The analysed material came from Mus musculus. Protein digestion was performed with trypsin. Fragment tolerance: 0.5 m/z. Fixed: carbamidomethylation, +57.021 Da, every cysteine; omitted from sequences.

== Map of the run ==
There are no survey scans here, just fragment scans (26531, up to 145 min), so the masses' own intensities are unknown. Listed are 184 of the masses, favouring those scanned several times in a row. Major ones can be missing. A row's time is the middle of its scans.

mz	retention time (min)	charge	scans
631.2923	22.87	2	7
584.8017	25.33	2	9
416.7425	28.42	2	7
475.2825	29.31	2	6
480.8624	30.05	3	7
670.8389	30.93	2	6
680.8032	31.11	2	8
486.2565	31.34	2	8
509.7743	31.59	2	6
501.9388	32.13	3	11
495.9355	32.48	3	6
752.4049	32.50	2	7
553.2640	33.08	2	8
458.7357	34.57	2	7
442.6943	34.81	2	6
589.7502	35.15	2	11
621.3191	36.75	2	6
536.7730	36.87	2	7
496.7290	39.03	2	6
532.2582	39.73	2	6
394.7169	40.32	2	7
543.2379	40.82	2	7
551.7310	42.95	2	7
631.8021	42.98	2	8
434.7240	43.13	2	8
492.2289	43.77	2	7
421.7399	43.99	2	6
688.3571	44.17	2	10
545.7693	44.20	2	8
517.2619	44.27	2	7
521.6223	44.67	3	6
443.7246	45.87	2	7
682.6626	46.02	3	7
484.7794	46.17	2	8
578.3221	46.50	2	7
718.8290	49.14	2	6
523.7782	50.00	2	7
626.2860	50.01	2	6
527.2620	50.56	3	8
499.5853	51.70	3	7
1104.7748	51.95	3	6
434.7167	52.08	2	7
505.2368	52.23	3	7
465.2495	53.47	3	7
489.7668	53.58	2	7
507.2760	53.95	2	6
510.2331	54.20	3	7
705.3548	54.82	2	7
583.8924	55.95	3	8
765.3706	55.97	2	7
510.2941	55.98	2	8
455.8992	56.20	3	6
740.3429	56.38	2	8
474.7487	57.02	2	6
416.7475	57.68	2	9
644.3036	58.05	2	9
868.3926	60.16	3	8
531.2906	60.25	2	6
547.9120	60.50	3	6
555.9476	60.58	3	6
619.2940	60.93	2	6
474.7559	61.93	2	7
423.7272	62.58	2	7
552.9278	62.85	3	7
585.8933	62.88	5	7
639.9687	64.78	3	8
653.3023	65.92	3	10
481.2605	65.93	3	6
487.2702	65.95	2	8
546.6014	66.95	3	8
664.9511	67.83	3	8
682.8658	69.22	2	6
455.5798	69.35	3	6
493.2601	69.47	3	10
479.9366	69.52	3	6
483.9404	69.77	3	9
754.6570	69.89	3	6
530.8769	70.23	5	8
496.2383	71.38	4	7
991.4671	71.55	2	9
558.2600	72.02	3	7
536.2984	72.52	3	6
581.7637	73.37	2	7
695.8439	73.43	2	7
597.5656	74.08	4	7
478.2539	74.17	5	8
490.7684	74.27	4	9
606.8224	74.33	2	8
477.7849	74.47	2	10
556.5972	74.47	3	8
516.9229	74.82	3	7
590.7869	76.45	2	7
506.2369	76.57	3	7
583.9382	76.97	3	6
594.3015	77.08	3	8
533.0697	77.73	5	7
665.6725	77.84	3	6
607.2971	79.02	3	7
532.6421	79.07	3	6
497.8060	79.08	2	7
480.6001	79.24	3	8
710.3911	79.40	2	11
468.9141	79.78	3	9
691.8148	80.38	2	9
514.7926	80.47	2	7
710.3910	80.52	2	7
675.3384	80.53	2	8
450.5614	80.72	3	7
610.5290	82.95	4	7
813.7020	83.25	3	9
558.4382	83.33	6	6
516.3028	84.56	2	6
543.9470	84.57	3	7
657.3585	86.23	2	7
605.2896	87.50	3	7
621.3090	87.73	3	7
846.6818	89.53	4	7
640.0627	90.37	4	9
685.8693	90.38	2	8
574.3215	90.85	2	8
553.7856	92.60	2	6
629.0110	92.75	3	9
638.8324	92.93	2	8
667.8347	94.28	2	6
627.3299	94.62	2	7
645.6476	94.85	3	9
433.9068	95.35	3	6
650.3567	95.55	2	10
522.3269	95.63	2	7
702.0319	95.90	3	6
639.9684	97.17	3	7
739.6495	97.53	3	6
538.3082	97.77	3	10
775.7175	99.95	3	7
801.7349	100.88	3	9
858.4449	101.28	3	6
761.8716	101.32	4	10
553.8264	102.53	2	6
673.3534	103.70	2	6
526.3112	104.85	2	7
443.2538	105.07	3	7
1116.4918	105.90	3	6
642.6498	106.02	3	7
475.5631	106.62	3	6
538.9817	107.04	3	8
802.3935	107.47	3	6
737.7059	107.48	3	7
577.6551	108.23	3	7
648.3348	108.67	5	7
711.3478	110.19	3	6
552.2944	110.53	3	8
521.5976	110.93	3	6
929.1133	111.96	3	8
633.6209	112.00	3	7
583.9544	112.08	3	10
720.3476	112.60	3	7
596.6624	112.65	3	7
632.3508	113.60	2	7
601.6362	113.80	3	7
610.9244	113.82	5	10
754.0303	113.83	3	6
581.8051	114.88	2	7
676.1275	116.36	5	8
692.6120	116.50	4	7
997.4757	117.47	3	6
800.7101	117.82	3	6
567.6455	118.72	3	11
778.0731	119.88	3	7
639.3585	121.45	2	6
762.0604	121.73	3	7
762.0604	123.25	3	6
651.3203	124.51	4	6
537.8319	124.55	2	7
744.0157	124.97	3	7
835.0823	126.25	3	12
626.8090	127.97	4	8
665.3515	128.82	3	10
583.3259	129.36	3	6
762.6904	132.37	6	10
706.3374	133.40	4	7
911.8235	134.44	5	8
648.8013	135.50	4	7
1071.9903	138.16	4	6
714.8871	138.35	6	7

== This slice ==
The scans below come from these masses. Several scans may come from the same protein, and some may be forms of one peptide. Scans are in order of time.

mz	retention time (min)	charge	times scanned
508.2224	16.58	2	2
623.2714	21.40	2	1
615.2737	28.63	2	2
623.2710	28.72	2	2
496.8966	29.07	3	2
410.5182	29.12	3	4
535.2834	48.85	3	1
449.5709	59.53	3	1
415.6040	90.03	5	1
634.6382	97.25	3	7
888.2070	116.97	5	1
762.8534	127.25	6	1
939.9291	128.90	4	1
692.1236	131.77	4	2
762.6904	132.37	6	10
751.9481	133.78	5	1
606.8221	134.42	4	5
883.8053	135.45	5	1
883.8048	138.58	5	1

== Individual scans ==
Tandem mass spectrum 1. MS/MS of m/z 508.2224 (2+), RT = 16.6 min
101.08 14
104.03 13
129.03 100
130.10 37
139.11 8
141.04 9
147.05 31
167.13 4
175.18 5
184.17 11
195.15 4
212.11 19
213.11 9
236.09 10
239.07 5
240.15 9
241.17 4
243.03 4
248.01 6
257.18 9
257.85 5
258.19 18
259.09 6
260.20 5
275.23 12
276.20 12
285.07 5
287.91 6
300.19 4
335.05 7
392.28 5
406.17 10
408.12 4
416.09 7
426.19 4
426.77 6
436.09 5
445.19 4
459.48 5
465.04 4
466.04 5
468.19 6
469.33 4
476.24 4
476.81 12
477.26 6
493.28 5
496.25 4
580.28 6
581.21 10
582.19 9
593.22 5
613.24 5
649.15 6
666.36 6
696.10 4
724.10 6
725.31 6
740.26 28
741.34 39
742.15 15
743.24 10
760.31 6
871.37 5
Ranking:
1. M[+15.9949]KCSSMQK (98%)
Fragment assignments: 147.05 is y1; 275.23 is y2; 406.17 is y3; 493.28 is y4; 580.28 is y5; 740.26 is y6; 276.20 is b2; 436.09 is b3; 741.34 is b6; 129.03 is y1-H2O; 257.18 is y2-H2O; 476.24 is y4-NH3; 593.22 is b5-NH3; 248.01 is a2; 408.12 is a3; 258.19 is b2-H2O or y2-NH3; 104.03 is immonium M; 742.15 is b6 M+1

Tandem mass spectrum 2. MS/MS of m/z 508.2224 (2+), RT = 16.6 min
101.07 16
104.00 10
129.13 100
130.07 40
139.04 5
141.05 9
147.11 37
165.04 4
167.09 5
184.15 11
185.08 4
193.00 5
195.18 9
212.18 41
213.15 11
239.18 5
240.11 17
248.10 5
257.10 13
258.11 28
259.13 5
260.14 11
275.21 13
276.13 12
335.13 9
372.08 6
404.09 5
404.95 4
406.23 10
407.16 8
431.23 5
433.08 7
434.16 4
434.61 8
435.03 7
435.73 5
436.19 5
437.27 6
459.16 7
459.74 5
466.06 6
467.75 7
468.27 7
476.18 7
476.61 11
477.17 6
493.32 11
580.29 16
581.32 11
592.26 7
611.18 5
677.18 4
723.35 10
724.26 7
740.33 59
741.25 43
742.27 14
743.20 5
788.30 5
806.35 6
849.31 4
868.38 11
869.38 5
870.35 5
Same precursor as scan 1 and at about the same time. Recurring here: scan 1's b2, b3, y1, y2, y3, y4, y5 and y6.
Ranking:
1. M[+15.9949]KCSSMQK (99%)
Fragment assignments: 147.11 is y1; 275.21 is y2; 406.23 is y3; 493.32 is y4; 580.29 is y5; 740.33 is y6; 868.38 is y7; 276.13 is b2; 436.19 is b3; 869.38 is b7; 129.13 is y1-H2O; 257.10 is y2-H2O; 476.18 is y4-NH3; 592.26 is b5-H2O; 248.10 is a2; 258.11 is b2-H2O or y2-NH3; 723.35 is b6-H2O or y6-NH3; 104.00 is immonium M

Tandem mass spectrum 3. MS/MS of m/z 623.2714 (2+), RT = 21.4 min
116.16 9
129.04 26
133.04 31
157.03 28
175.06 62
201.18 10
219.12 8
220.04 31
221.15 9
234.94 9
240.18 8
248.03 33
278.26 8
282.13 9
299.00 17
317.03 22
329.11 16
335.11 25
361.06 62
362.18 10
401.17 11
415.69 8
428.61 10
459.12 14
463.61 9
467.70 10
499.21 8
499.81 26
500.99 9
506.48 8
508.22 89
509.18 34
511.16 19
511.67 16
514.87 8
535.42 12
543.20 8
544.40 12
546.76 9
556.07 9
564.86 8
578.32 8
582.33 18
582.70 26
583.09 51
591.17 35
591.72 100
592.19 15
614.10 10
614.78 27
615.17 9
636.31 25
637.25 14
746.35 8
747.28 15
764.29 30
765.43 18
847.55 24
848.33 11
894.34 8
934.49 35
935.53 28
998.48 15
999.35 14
Ranking:
1. CSSM[+15.9949]QKFGER (99%)
Fragment assignments: 175.06 is y1; 361.06 is y3; 508.22 is y4; 636.31 is y5; 764.29 is y6; 998.48 is y8; 499.81 is y8++; 543.20 is y9++; 248.03 is b2; 335.11 is b3; 157.03 is y1-H2O; 746.35 is y6-H2O; 894.34 is y7-NH3; 317.03 is b3-H2O; 133.04 is a1; 220.04 is a2; 614.10 is precursor-H2O++; 362.18 is y3 M+1; 509.18 is y4 M+1; 765.43 is y6 M+1

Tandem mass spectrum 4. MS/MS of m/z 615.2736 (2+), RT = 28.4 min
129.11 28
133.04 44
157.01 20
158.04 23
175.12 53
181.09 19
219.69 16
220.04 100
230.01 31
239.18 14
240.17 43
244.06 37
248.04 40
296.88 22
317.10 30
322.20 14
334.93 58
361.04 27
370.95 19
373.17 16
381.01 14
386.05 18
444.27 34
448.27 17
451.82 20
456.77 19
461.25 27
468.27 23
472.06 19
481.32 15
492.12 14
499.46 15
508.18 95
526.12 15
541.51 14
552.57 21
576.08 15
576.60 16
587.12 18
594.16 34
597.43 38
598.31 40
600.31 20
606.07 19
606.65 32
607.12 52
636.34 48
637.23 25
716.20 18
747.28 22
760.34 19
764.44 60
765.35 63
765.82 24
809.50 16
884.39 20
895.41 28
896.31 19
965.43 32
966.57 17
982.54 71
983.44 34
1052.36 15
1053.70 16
Against scan 3, the neutral mass is about 16.00 Da lighter. The peaks in common include scan 3's b2, b3, y1, y3, y4, y5 and y6. Moved by the same mass: that scan's y8 to 982.54.
Ranking:
1. CSSMQKFGER (99%)
Fragment assignments: 175.12 is y1; 361.04 is y3; 508.18 is y4; 636.34 is y5; 764.44 is y6; 895.41 is y7; 982.54 is y8; 248.04 is b2; 334.93 is b3; 594.16 is b5; 157.01 is y1-H2O; 158.04 is y1-NH3; 230.01 is b2-H2O; 317.10 is b3-H2O; 576.08 is b5-H2O; 133.04 is a1; 220.04 is a2; 637.23 is y5 M+1; 896.31 is y7 M+1; 983.44 is y8 M+1

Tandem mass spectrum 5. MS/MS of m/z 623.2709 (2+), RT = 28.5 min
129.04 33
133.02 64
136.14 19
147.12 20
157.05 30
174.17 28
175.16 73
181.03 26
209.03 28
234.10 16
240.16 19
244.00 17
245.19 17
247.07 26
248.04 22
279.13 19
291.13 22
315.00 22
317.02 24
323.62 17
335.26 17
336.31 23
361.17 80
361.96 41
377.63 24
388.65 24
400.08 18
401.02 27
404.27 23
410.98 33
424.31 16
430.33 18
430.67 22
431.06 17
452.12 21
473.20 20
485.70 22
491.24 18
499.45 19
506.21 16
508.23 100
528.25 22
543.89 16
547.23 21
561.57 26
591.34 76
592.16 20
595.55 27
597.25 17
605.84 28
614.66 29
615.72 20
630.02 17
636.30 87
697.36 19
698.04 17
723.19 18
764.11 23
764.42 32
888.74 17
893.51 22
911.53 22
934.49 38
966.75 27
Same precursor as scan 3, but 7 min later. Shared peaks include scan 3's b2, y1, y3, y4, y5 and y6.
Ranking:
1. CSSM[+15.9949]QKFGER (99%)
Fragment assignments: 175.16 is y1; 361.17 is y3; 508.23 is y4; 636.30 is y5; 764.42 is y6; 911.53 is y7; 248.04 is b2; 157.05 is y1-H2O; 491.24 is y4-NH3; 317.02 is b3-H2O; 133.02 is a1

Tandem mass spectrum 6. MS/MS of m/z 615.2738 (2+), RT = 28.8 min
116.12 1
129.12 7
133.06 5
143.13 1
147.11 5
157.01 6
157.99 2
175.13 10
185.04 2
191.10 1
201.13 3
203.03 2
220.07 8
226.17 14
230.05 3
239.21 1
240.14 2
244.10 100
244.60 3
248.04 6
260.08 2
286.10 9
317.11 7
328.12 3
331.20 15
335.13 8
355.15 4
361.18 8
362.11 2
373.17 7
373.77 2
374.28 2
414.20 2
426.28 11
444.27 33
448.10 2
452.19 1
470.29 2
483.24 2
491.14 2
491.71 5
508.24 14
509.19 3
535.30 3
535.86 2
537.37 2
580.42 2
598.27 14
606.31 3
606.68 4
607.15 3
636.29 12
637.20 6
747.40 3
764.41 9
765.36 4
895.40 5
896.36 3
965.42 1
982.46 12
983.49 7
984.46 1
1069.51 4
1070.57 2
The same precursor as scan 4 and at about the same time. Recurring here: scan 4's b3, y1, y3, y4, y5, y6, y7 and y8.
Ranking:
1. CSSMQKFGER (99%)
Fragment assignments: 175.13 is y1; 361.18 is y3; 508.24 is y4; 636.29 is y5; 764.41 is y6; 895.40 is y7; 982.46 is y8; 491.71 is y8++; 1069.51 is y9; 535.30 is y9++; 248.04 is b2; 335.13 is b3; 157.01 is y1-H2O; 286.10 is y2-H2O; 747.40 is y6-NH3; 230.05 is b2-H2O; 317.11 is b3-H2O; 426.28 is b7-H2O++; 133.06 is a1; 220.07 is a2; 606.31 is precursor-H2O++; 362.11 is y3 M+1; 509.19 is y4 M+1; 637.20 is y5 M+1; 765.36 is y6 M+1; 896.36 is y7 M+1; 983.49 is y8 M+1; 1070.57 is y9 M+1

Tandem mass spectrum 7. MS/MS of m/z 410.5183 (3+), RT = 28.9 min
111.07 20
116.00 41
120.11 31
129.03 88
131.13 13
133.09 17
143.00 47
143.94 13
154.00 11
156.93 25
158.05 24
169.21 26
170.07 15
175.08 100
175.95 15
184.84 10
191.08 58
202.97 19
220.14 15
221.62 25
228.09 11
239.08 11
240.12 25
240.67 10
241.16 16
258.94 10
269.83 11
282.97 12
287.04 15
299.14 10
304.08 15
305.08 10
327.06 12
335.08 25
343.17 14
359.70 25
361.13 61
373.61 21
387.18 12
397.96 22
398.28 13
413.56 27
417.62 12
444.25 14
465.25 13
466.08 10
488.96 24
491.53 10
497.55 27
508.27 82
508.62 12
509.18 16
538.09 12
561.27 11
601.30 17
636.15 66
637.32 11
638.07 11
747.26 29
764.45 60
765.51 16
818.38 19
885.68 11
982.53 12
The same neutral mass as scan 6, in a different charge state and at about the same time. Recurring here: scan 6's b3, y1, y3, y4, y5, y6 and y8.
Ranking:
1. CSSMQKFGER (99%)
Fragment assignments: 175.08 is y1; 304.08 is y2; 361.13 is y3; 508.27 is y4; 636.15 is y5; 764.45 is y6; 982.53 is y8; 335.08 is b3; 343.17 is y3-H2O; 133.09 is a1; 220.14 is a2; 120.11 is immonium F; 637.32 is y5 M+1; 765.51 is y6 M+1

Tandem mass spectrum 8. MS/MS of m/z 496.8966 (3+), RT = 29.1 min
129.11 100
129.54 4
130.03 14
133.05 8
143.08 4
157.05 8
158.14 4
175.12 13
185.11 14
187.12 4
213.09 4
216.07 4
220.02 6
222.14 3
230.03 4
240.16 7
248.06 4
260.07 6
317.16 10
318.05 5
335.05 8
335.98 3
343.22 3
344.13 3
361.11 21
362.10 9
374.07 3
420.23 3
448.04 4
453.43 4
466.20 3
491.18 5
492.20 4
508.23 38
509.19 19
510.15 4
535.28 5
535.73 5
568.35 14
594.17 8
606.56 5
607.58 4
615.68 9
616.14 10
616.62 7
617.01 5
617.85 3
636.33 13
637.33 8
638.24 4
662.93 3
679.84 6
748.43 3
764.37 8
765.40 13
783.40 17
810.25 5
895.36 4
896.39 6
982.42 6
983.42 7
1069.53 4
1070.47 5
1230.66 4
Compared with scan 7, this peptide measures about 259.13 Da heavier. The peaks in common include that scan's y1, y3, y4, y5, y6 and y8. Moved by the same mass: that scan's b3 to 594.17 (b5 here).
Ranking:
1. MKCSSMQKFGER (99%)
Fragment assignments: 175.12 is y1; 361.11 is y3; 508.23 is y4; 636.33 is y5; 764.37 is y6; 895.36 is y7; 982.42 is y8; 1069.53 is y9; 535.28 is y9++; 615.68 is y10++; 260.07 is b2; 420.23 is b3; 594.17 is b5; 157.05 is y1-H2O; 343.22 is y3-H2O

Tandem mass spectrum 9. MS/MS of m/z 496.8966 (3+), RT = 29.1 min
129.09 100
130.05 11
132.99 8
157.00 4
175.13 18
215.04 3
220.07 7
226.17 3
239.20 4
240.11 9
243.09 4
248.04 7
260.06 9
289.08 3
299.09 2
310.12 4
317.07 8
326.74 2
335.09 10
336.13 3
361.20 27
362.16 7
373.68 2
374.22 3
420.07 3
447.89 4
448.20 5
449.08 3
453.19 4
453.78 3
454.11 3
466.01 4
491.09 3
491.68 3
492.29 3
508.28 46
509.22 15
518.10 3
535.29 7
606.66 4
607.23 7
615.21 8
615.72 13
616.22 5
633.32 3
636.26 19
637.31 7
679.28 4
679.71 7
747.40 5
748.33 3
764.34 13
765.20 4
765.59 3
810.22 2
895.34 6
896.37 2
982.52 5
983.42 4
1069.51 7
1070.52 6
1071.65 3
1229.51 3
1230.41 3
Same precursor as scan 8 and at about the same time. Recurring here: scan 8's y4, y5, y6, y7, y8, y9, y9++ and y10++.
Ranking:
1. MKCSSMQKFGER (99%)
Fragment assignments: 175.13 is y1; 361.20 is y3; 508.28 is y4; 636.26 is y5; 764.34 is y6; 895.34 is y7; 448.20 is y7++; 982.52 is y8; 1069.51 is y9; 535.29 is y9++; 1229.51 is y10; 615.72 is y10++; 679.28 is y11++; 260.06 is b2; 420.07 is b3; 243.09 is b2-NH3; 362.16 is y3 M+1; 509.22 is y4 M+1; 637.31 is y5 M+1; 765.20 is y6 M+1; 896.37 is y7 M+1; 983.42 is y8 M+1; 1230.41 is y10 M+1

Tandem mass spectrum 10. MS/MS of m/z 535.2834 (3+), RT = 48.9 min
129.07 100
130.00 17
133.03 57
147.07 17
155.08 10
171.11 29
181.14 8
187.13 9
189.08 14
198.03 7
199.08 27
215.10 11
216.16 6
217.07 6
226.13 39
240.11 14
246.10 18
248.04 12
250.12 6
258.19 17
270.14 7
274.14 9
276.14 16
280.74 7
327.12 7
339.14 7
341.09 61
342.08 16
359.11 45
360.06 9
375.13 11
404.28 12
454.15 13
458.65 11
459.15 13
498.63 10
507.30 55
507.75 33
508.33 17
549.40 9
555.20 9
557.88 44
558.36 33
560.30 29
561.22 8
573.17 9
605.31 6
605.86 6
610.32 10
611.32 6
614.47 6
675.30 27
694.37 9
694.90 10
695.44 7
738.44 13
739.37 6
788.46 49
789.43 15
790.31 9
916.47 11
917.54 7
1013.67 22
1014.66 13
Ranking:
1. ESCLTPKLDGVKEK (99%)
Fragment assignments: 147.07 is y1; 276.14 is y2; 404.28 is y3; 560.30 is y5; 280.74 is y5++; 675.30 is y6; 788.46 is y7; 916.47 is y8; 459.15 is y8++; 1013.67 is y9; 507.30 is y9++; 557.88 is y10++; 614.47 is y11++; 694.37 is y12++; 217.07 is b2; 129.07 is y1-H2O; 605.31 is y11-H2O++; 199.08 is b2-H2O; 359.11 is b3-H2O; 573.17 is b5-H2O; 189.08 is a2; 360.06 is b3-H2O M+1; 561.22 is y5 M+1; 789.43 is y7 M+1; 917.54 is y8 M+1; 1014.66 is y9 M+1

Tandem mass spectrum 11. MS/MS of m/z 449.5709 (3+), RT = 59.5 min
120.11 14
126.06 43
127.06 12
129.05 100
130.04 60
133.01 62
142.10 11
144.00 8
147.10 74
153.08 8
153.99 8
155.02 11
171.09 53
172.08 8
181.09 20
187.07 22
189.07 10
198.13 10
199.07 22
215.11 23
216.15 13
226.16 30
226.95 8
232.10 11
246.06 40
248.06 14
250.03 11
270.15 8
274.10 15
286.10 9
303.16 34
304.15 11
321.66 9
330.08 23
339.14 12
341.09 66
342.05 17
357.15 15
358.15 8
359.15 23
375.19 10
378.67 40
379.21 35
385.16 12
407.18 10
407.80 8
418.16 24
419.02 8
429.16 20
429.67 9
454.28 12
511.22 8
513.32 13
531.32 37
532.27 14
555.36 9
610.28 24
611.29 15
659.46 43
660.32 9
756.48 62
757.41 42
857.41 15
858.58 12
Against scan 10, the neutral mass is about 257.14 Da lighter. Shared peaks include scan 10's y1. Moved by the same mass: that scan's y5 to 303.16 (y3 here), y6 to 418.16 (y4 here), y7 to 531.32 (y5 here), y8 to 659.46 (y6 here), y9 to 756.48 (y7 here).
Ranking:
1. ESCLTPKLDGVK (99%)
Fragment assignments: 147.10 is y1; 246.06 is y2; 303.16 is y3; 418.16 is y4; 531.32 is y5; 659.46 is y6; 756.48 is y7; 378.67 is y7++; 857.41 is y8; 429.16 is y8++; 129.05 is y1-H2O; 513.32 is y5-H2O; 199.07 is b2-H2O; 189.07 is a2; 419.02 is y4 M+1; 532.27 is y5 M+1; 660.32 is y6 M+1

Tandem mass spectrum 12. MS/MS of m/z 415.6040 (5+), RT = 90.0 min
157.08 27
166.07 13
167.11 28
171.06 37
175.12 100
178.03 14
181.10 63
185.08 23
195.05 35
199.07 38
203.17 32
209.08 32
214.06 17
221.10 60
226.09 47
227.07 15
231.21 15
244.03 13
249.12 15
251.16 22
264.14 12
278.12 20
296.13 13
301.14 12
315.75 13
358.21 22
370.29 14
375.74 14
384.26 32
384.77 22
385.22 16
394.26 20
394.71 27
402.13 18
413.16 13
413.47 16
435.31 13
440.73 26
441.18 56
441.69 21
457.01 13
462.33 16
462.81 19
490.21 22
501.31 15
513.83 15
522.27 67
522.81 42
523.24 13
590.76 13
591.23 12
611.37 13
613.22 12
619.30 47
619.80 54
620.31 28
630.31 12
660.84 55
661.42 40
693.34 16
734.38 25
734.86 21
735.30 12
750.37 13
Ranking:
1. ENPTTFM[+15.9949]GHYLHEVARR (99%)
Fragment assignments: 175.12 is y1; 402.13 is y3; 501.31 is y4; 630.31 is y5; 522.27 is y8++; 590.76 is y9++; 619.80 is y10++; 244.03 is b2; 226.09 is b2-H2O; 384.26 is y3-H2O or y6++

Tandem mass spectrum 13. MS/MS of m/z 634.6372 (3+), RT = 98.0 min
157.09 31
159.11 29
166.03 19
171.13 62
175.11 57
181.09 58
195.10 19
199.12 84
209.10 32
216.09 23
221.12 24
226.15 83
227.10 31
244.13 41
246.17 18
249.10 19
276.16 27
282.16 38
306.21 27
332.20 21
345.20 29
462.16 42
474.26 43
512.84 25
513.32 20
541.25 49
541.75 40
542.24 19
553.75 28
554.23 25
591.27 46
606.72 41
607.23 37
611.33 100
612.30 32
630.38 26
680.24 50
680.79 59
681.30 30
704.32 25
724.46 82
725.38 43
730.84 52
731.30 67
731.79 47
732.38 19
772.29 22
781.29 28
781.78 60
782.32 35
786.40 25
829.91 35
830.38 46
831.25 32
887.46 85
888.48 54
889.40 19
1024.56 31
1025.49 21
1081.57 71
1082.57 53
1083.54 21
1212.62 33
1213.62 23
Ranking:
1. ENPTTFMGHYLHEVAR (99%)
Fragment assignments: 175.11 is y1; 246.17 is y2; 345.20 is y3; 474.26 is y4; 611.33 is y5; 306.21 is y5++; 724.46 is y6; 887.46 is y7; 1024.56 is y8; 512.84 is y8++; 1081.57 is y9; 541.25 is y9++; 1212.62 is y10; 606.72 is y10++; 680.79 is y11++; 731.30 is y12++; 781.78 is y13++; 830.38 is y14++; 553.75 is y14+++; 244.13 is b2; 157.09 is y1-H2O; 216.09 is a2; 612.30 is y5 M+1; 725.38 is y6 M+1; 888.48 is y7 M+1; 1025.49 is y8 M+1; 1082.57 is y9 M+1; 1213.62 is y10 M+1

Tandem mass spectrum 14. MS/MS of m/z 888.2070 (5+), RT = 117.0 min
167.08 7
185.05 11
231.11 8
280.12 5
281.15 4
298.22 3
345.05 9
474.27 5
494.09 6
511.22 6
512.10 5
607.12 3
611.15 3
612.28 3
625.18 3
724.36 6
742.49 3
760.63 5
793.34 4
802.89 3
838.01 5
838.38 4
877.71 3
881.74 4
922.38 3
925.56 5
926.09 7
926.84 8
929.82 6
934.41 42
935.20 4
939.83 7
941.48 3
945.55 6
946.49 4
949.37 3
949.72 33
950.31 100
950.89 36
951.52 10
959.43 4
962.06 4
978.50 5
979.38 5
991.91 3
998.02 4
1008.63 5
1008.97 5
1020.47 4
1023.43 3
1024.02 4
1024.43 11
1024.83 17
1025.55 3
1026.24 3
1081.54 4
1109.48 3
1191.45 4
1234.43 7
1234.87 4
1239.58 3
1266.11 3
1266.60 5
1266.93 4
Relative to scan 13, this peptide measures about 2535.11 Da heavier. Shared peaks include that scan's y4, y5, y6, y8 and y9.
Ranking:
1. DDNPSLPPFERPEAEAMCTSFKENPTTFM[+15.9949]GHYLHEVAR (80%)
2. DDNPSLPPFERPEAEAM[+15.9949]CTSFKENPTTFMGHYLHEVAR (10%)
Positional isomers that this scan does not fully resolve.
Fragment assignments under the best match: 474.27 is y4; 611.15 is y5; 724.36 is y6; 1024.43 is y8; 1081.54 is y9; 231.11 is b2; 511.22 is b5-H2O; 625.18 is b6-NH3; 345.05 is b3 or y3

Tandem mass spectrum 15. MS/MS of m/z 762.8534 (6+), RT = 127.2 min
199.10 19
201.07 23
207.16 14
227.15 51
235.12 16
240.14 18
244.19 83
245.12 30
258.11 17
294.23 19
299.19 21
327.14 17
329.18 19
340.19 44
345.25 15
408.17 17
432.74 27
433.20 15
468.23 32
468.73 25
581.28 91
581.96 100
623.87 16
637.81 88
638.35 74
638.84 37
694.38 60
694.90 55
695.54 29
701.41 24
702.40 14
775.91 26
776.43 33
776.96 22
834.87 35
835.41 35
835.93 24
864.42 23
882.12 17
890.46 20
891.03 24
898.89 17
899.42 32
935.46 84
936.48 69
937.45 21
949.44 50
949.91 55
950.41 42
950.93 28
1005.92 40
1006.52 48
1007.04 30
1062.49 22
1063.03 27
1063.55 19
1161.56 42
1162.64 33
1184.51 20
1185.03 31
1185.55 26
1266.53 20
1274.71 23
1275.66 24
Ranking:
1. RHPYFYAPELLYYAEQYN[+0.9840]EILTQCCAEADKESCLTPK (30%)
Fragment assignments: 244.19 is y2; 345.25 is y3; 834.87 is y14++; 898.89 is y15++; 949.44 is y16++; 1005.92 is y17++; 1184.51 is y20++; 1266.53 is y21++; 294.23 is b2; 701.41 is b5; 864.42 is b6; 432.74 is b6++; 935.46 is b7; 468.23 is b7++; 1161.56 is b9; 581.28 is b9++; 1274.71 is b10; 637.81 is b10++; 694.38 is b11++; 775.91 is b12++; 327.14 is y3-H2O; 1062.49 is y18++ or y26+++; 702.40 is b5 M+1; 1162.64 is b9 M+1

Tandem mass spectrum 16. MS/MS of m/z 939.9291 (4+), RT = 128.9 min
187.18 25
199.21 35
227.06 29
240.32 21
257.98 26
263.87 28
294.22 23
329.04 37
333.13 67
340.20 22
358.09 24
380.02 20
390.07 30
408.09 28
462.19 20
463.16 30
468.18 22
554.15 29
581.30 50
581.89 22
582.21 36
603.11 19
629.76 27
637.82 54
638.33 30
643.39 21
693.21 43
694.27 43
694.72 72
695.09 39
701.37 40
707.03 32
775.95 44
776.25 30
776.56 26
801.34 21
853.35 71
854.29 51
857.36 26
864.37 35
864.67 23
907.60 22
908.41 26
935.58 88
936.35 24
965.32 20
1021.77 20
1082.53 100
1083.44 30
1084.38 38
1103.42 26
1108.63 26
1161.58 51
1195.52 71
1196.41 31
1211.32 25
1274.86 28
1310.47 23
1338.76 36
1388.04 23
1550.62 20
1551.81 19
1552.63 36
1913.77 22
Ranking:
1. RHPYFYAPELLYYAEQ[+0.9840]YNEILTQCCAEADK (40%)
2. RHPYFYAPELLYYAEQYN[+0.9840]EILTQCCAEADK (35%)
3. RHPYFYAPELLYYAEQYNEILTQ[+0.9840]CCAEADK (10%)
Positional isomers that this scan does not fully resolve.
Fragment assignments under the best match: 333.13 is y3; 462.19 is y4; 693.21 is y6; 853.35 is y7; 1082.53 is y9; 1195.52 is y10; 294.22 is b2; 554.15 is b4; 701.37 is b5; 864.37 is b6; 468.18 is b7++; 1161.58 is b9; 581.30 is b9++; 1274.86 is b10; 637.82 is b10++; 694.72 is b11++; 1550.62 is b12; 775.95 is b12++; 857.36 is b13++; 1913.77 is b15; 1103.42 is b17++; 1083.44 is y9 M+1; 1196.41 is y10 M+1

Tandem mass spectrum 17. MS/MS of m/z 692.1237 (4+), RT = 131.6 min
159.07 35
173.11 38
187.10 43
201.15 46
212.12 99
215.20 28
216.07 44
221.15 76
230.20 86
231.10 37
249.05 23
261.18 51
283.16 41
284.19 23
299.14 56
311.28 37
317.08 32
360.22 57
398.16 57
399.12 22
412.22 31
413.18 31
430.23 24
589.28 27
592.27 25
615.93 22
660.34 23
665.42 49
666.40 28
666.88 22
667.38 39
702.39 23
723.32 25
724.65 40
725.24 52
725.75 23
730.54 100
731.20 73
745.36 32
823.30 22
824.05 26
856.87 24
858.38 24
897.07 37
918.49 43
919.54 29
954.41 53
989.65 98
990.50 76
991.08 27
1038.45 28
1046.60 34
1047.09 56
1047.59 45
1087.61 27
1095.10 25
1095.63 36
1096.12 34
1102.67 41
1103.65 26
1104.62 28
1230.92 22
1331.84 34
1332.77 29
Ranking:
1. LSQTFPNADFAEITKLATDLTKVNK (99%)
Fragment assignments: 261.18 is y2; 360.22 is y3; 589.28 is y5; 702.39 is y6; 918.49 is y8; 1102.67 is y10; 1230.92 is y11; 615.93 is y11++; 1331.84 is y12; 666.88 is y12++; 723.32 is y13++; 954.41 is y17++; 660.34 is y18+++; 1046.60 is y19++; 1095.10 is y20++; 730.54 is y20+++; 201.15 is b2; 430.23 is b4; 412.22 is b4-H2O; 413.18 is b4-NH3; 1104.62 is b10-NH3; 173.11 is a2; 823.30 is y15++ or b15-H2O++; 989.65 is y9 or y18++; 919.54 is y8 M+1; 1103.65 is y10 M+1; 1332.77 is y12 M+1

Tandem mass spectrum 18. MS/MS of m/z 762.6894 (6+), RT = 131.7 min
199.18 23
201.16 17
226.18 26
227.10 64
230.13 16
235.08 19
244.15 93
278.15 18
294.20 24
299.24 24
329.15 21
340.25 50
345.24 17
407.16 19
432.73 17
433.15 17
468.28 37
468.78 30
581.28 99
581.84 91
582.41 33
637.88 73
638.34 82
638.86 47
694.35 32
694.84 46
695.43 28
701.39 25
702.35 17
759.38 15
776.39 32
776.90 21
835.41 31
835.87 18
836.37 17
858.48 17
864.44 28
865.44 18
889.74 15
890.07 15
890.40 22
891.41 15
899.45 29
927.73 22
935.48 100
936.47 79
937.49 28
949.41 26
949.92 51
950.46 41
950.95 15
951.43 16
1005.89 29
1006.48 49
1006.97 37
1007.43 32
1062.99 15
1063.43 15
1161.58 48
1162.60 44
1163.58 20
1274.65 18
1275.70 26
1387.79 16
Ranking:
1. RHPYFYAPELLYYAEQYNEILTQCCAEADKESCLTPK (90%)
Fragment assignments: 244.15 is y2; 345.24 is y3; 949.41 is y16++; 1005.89 is y17++; 1062.99 is y18++; 294.20 is b2; 701.39 is b5; 864.44 is b6; 432.73 is b6++; 935.48 is b7; 468.28 is b7++; 1161.58 is b9; 581.28 is b9++; 1274.65 is b10; 637.88 is b10++; 1387.79 is b11; 694.84 is b11++; 776.39 is b12++; 226.18 is y2-H2O; 865.44 is b6 M+1; 1162.60 is b9 M+1

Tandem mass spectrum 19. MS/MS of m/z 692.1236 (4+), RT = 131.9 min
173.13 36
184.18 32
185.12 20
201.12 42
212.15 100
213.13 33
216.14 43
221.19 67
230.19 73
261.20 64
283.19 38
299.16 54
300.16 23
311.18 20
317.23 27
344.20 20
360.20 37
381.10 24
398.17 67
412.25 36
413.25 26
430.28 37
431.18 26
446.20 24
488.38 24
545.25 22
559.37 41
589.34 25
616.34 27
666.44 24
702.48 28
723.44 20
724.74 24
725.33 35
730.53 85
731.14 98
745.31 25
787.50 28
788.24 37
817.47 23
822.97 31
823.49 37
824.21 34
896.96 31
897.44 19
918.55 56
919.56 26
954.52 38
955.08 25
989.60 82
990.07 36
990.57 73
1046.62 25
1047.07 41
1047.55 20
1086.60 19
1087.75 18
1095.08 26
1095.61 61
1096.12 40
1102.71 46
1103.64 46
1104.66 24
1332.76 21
The same precursor as scan 17 and at about the same time. Recurring here: scan 17's y8, y10, y12++, y13++, y17++, y19++, y20++ and y20+++.
Ranking:
1. LSQTFPNADFAEITKLATDLTKVNK (99%)
Fragment assignments: 261.20 is y2; 360.20 is y3; 488.38 is y4; 589.34 is y5; 702.48 is y6; 817.47 is y7; 918.55 is y8; 989.60 is y9; 1102.71 is y10; 666.44 is y12++; 723.44 is y13++; 787.50 is y14++; 822.97 is y15++; 896.96 is y16++; 954.52 is y17++; 1046.62 is y19++; 1095.08 is y20++; 730.53 is y20+++; 201.12 is b2; 430.28 is b4; 311.18 is b3-H2O; 412.25 is b4-H2O; 173.13 is a2; 919.56 is y8 M+1

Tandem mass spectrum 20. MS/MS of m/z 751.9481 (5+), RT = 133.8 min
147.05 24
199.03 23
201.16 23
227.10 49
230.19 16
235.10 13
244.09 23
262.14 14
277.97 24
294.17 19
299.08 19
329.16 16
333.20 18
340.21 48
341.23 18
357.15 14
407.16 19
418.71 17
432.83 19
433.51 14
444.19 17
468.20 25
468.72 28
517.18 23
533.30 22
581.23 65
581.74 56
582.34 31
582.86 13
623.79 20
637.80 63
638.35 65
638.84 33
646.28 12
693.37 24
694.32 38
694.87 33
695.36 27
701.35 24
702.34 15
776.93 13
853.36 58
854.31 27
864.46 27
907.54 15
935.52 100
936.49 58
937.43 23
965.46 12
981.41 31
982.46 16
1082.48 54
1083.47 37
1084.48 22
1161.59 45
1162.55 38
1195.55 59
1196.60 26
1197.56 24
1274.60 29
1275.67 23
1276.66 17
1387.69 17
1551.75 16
Against scan 18, the neutral mass is about 815.39 Da lighter. Shared peaks include that scan's b6++, b7, b7++, b9, b9++, b10, b10++ and b11.
Ranking:
1. RHPYFYAPELLYYAEQYNEILTQCCAEADK (99%)
Fragment assignments: 147.05 is y1; 262.14 is y2; 333.20 is y3; 533.30 is y5; 693.37 is y6; 853.36 is y7; 981.41 is y8; 1082.48 is y9; 1195.55 is y10; 1551.75 is y13; 294.17 is b2; 277.97 is b4++; 701.35 is b5; 864.46 is b6; 432.83 is b6++; 935.52 is b7; 468.72 is b7++; 1161.59 is b9; 581.23 is b9++; 1274.60 is b10; 637.80 is b10++; 1387.69 is b11; 694.32 is b11++; 244.09 is y2-H2O; 444.19 is y4-H2O; 907.54 is a7; 854.31 is y7 M+1; 936.49 is b7 M+1; 982.46 is y8 M+1; 1083.47 is y9 M+1; 1162.55 is b9 M+1; 1196.60 is y10 M+1; 1275.67 is b10 M+1

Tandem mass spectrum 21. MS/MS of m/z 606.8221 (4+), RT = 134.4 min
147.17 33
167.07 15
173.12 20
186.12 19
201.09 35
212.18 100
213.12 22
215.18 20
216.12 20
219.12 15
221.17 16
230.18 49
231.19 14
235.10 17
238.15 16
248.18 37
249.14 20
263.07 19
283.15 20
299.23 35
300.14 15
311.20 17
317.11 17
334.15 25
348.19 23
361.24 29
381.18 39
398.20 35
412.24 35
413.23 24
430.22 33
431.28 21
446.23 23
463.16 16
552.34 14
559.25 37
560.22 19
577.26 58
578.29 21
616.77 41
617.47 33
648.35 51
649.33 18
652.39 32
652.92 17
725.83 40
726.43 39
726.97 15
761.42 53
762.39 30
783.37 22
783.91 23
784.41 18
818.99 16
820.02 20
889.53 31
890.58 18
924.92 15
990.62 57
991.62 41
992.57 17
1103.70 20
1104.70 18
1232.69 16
Compared with scan 19, the neutral mass is about 341.21 Da lighter. Shared peaks include scan 19's b2 and b4. Shifted by that mass: scan 19's y4 to 147.17 (y1 here), y5 to 248.18 (y2 here), y6 to 361.24 (y3 here), y9 to 648.35 (y6 here), y10 to 761.42 (y7 here).
Ranking:
1. LSQTFPNADFAEITKLATDLTK (99%)
Fragment assignments: 147.17 is y1; 248.18 is y2; 361.24 is y3; 648.35 is y6; 761.42 is y7; 381.18 is y7++; 889.53 is y8; 990.62 is y9; 1103.70 is y10; 552.34 is y10++; 1232.69 is y11; 652.39 is y12++; 725.83 is y13++; 783.91 is y14++; 818.99 is y15++; 201.09 is b2; 430.22 is b4; 311.20 is b3-H2O; 559.25 is b5-H2O; 173.12 is a2; 577.26 is b5 or y5; 616.77 is y11++ or y17+++; 924.92 is y17++ or b17++; 649.33 is y6 M+1; 762.39 is y7 M+1; 890.58 is y8 M+1; 991.62 is y9 M+1

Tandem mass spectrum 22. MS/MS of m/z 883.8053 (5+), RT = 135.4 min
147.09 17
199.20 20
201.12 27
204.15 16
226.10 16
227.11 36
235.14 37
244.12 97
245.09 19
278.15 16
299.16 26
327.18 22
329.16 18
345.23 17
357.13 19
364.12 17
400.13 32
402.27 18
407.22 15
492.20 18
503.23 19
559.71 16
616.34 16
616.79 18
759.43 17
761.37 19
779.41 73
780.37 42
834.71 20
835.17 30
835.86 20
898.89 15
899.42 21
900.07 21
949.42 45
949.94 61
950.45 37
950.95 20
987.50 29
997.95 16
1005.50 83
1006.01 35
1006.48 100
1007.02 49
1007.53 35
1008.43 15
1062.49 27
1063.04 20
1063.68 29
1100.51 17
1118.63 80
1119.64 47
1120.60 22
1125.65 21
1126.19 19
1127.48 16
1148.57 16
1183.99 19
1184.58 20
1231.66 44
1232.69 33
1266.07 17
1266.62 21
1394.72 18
Relative to scan 18, the neutral mass is about 156.10 Da lighter. The peaks in common include scan 18's y2, y3, y16++ and y17++. Shifted by that mass, divided by the ion's charge: that scan's b7 to 779.41 (b6 here), b9 to 1005.50 (b8 here), b9++ to 503.23 (b8++ here), b10 to 1118.63 (b9 here), b10++ to 559.71 (b9++ here).
Ranking:
1. HPYFYAPELLYYAEQYNEILTQCCAEADKESCLTPK (99%)
Fragment assignments: 147.09 is y1; 244.12 is y2; 345.23 is y3; 1148.57 is y10; 835.17 is y14++; 898.89 is y15++; 949.42 is y16++; 1006.01 is y17++; 1127.48 is y19++; 1183.99 is y20++; 235.14 is b2; 779.41 is b6; 1005.50 is b8; 503.23 is b8++; 1118.63 is b9; 559.71 is b9++; 1231.66 is b10; 616.34 is b10++; 1394.72 is b11; 1266.62 is b31+++; 226.10 is y2-H2O; 327.18 is y3-H2O; 761.37 is b6-H2O; 987.50 is b8-H2O; 1062.49 is y18++ or y26+++; 780.37 is b6 M+1; 1119.64 is b9 M+1; 1232.69 is b10 M+1

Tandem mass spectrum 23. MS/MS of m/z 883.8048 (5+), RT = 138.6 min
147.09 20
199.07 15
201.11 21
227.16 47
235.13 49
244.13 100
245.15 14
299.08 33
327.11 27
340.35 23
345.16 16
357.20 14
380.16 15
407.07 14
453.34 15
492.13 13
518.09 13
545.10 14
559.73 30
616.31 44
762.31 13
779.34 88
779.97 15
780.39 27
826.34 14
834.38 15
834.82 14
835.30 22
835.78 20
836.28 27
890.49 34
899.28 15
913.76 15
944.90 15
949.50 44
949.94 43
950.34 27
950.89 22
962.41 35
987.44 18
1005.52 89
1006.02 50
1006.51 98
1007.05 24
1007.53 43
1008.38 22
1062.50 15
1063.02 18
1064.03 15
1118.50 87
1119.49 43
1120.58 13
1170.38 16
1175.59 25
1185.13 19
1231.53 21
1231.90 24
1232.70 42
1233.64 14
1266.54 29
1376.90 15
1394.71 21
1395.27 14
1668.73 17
Same precursor as scan 22, but 3 min later. Shared peaks include that scan's b10++, b11, y1, y2, y3, y14++, y16++ and y17++.
Ranking:
1. HPYFYAPELLYYAEQYNEILTQCCAEADKESCLTPK (99%)
Fragment assignments: 147.09 is y1; 244.13 is y2; 345.16 is y3; 834.38 is y7; 962.41 is y8; 1668.73 is y14; 834.82 is y14++; 949.50 is y16++; 1006.02 is y17++; 1062.50 is y18++; 235.13 is b2; 545.10 is b4; 779.34 is b6; 1005.52 is b8; 1118.50 is b9; 559.73 is b9++; 1231.53 is b10; 616.31 is b10++; 1394.71 is b11; 227.16 is y2-NH3; 327.11 is y3-H2O; 380.16 is b3-H2O; 987.44 is b8-H2O; 1119.49 is b9 M+1

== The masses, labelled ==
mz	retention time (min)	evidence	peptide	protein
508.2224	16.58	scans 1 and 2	M[+15.9949]KCSSMQK	Alb
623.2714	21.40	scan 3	CSSM[+15.9949]QKFGER	Alb
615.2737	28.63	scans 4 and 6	CSSMQKFGER	Alb
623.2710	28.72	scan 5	CSSM[+15.9949]QKFGER	Alb
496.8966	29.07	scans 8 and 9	MKCSSMQKFGER	Alb
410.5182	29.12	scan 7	CSSMQKFGER	Alb
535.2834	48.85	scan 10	ESCLTPKLDGVKEK	Alb
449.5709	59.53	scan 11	ESCLTPKLDGVK	Alb
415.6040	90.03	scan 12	ENPTTFM[+15.9949]GHYLHEVARR	Alb
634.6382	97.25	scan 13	ENPTTFMGHYLHEVAR	Alb
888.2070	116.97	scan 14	DDNPSLPPFERPEAEAMCTSFKENPTTFM[+15.9949]GHYLHEVAR (site uncertain)	Alb
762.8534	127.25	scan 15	RHPYFYAPELLYYAEQYN[+0.9840]EILTQCCAEADKESCLTPK (only a guess)	Alb, if the peptide is right
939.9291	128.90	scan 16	RHPYFYAPELLYYAEQ[+0.9840]YNEILTQCCAEADK (site uncertain)	Alb
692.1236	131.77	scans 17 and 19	LSQTFPNADFAEITKLATDLTKVNK	Alb
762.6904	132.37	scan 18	RHPYFYAPELLYYAEQYNEILTQCCAEADKESCLTPK	Alb
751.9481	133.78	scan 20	RHPYFYAPELLYYAEQYNEILTQCCAEADK	Alb
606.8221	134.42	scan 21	LSQTFPNADFAEITKLATDLTK	Alb
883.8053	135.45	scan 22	HPYFYAPELLYYAEQYNEILTQCCAEADKESCLTPK	Alb
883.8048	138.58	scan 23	HPYFYAPELLYYAEQYNEILTQCCAEADKESCLTPK	Alb

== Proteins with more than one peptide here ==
- Scans 1, 2, 3, 4, 5, 6, 7, 8, 9, 10, 11, 12, 13, 14, 16, 17, 18, 19, 20, 21, 22 and 23: 13 peptides of Albumin (Alb, P07724). These scans cover residues 131-212, 222-233 and 243-267 of its 608 residues. Scan 15 may belong here too.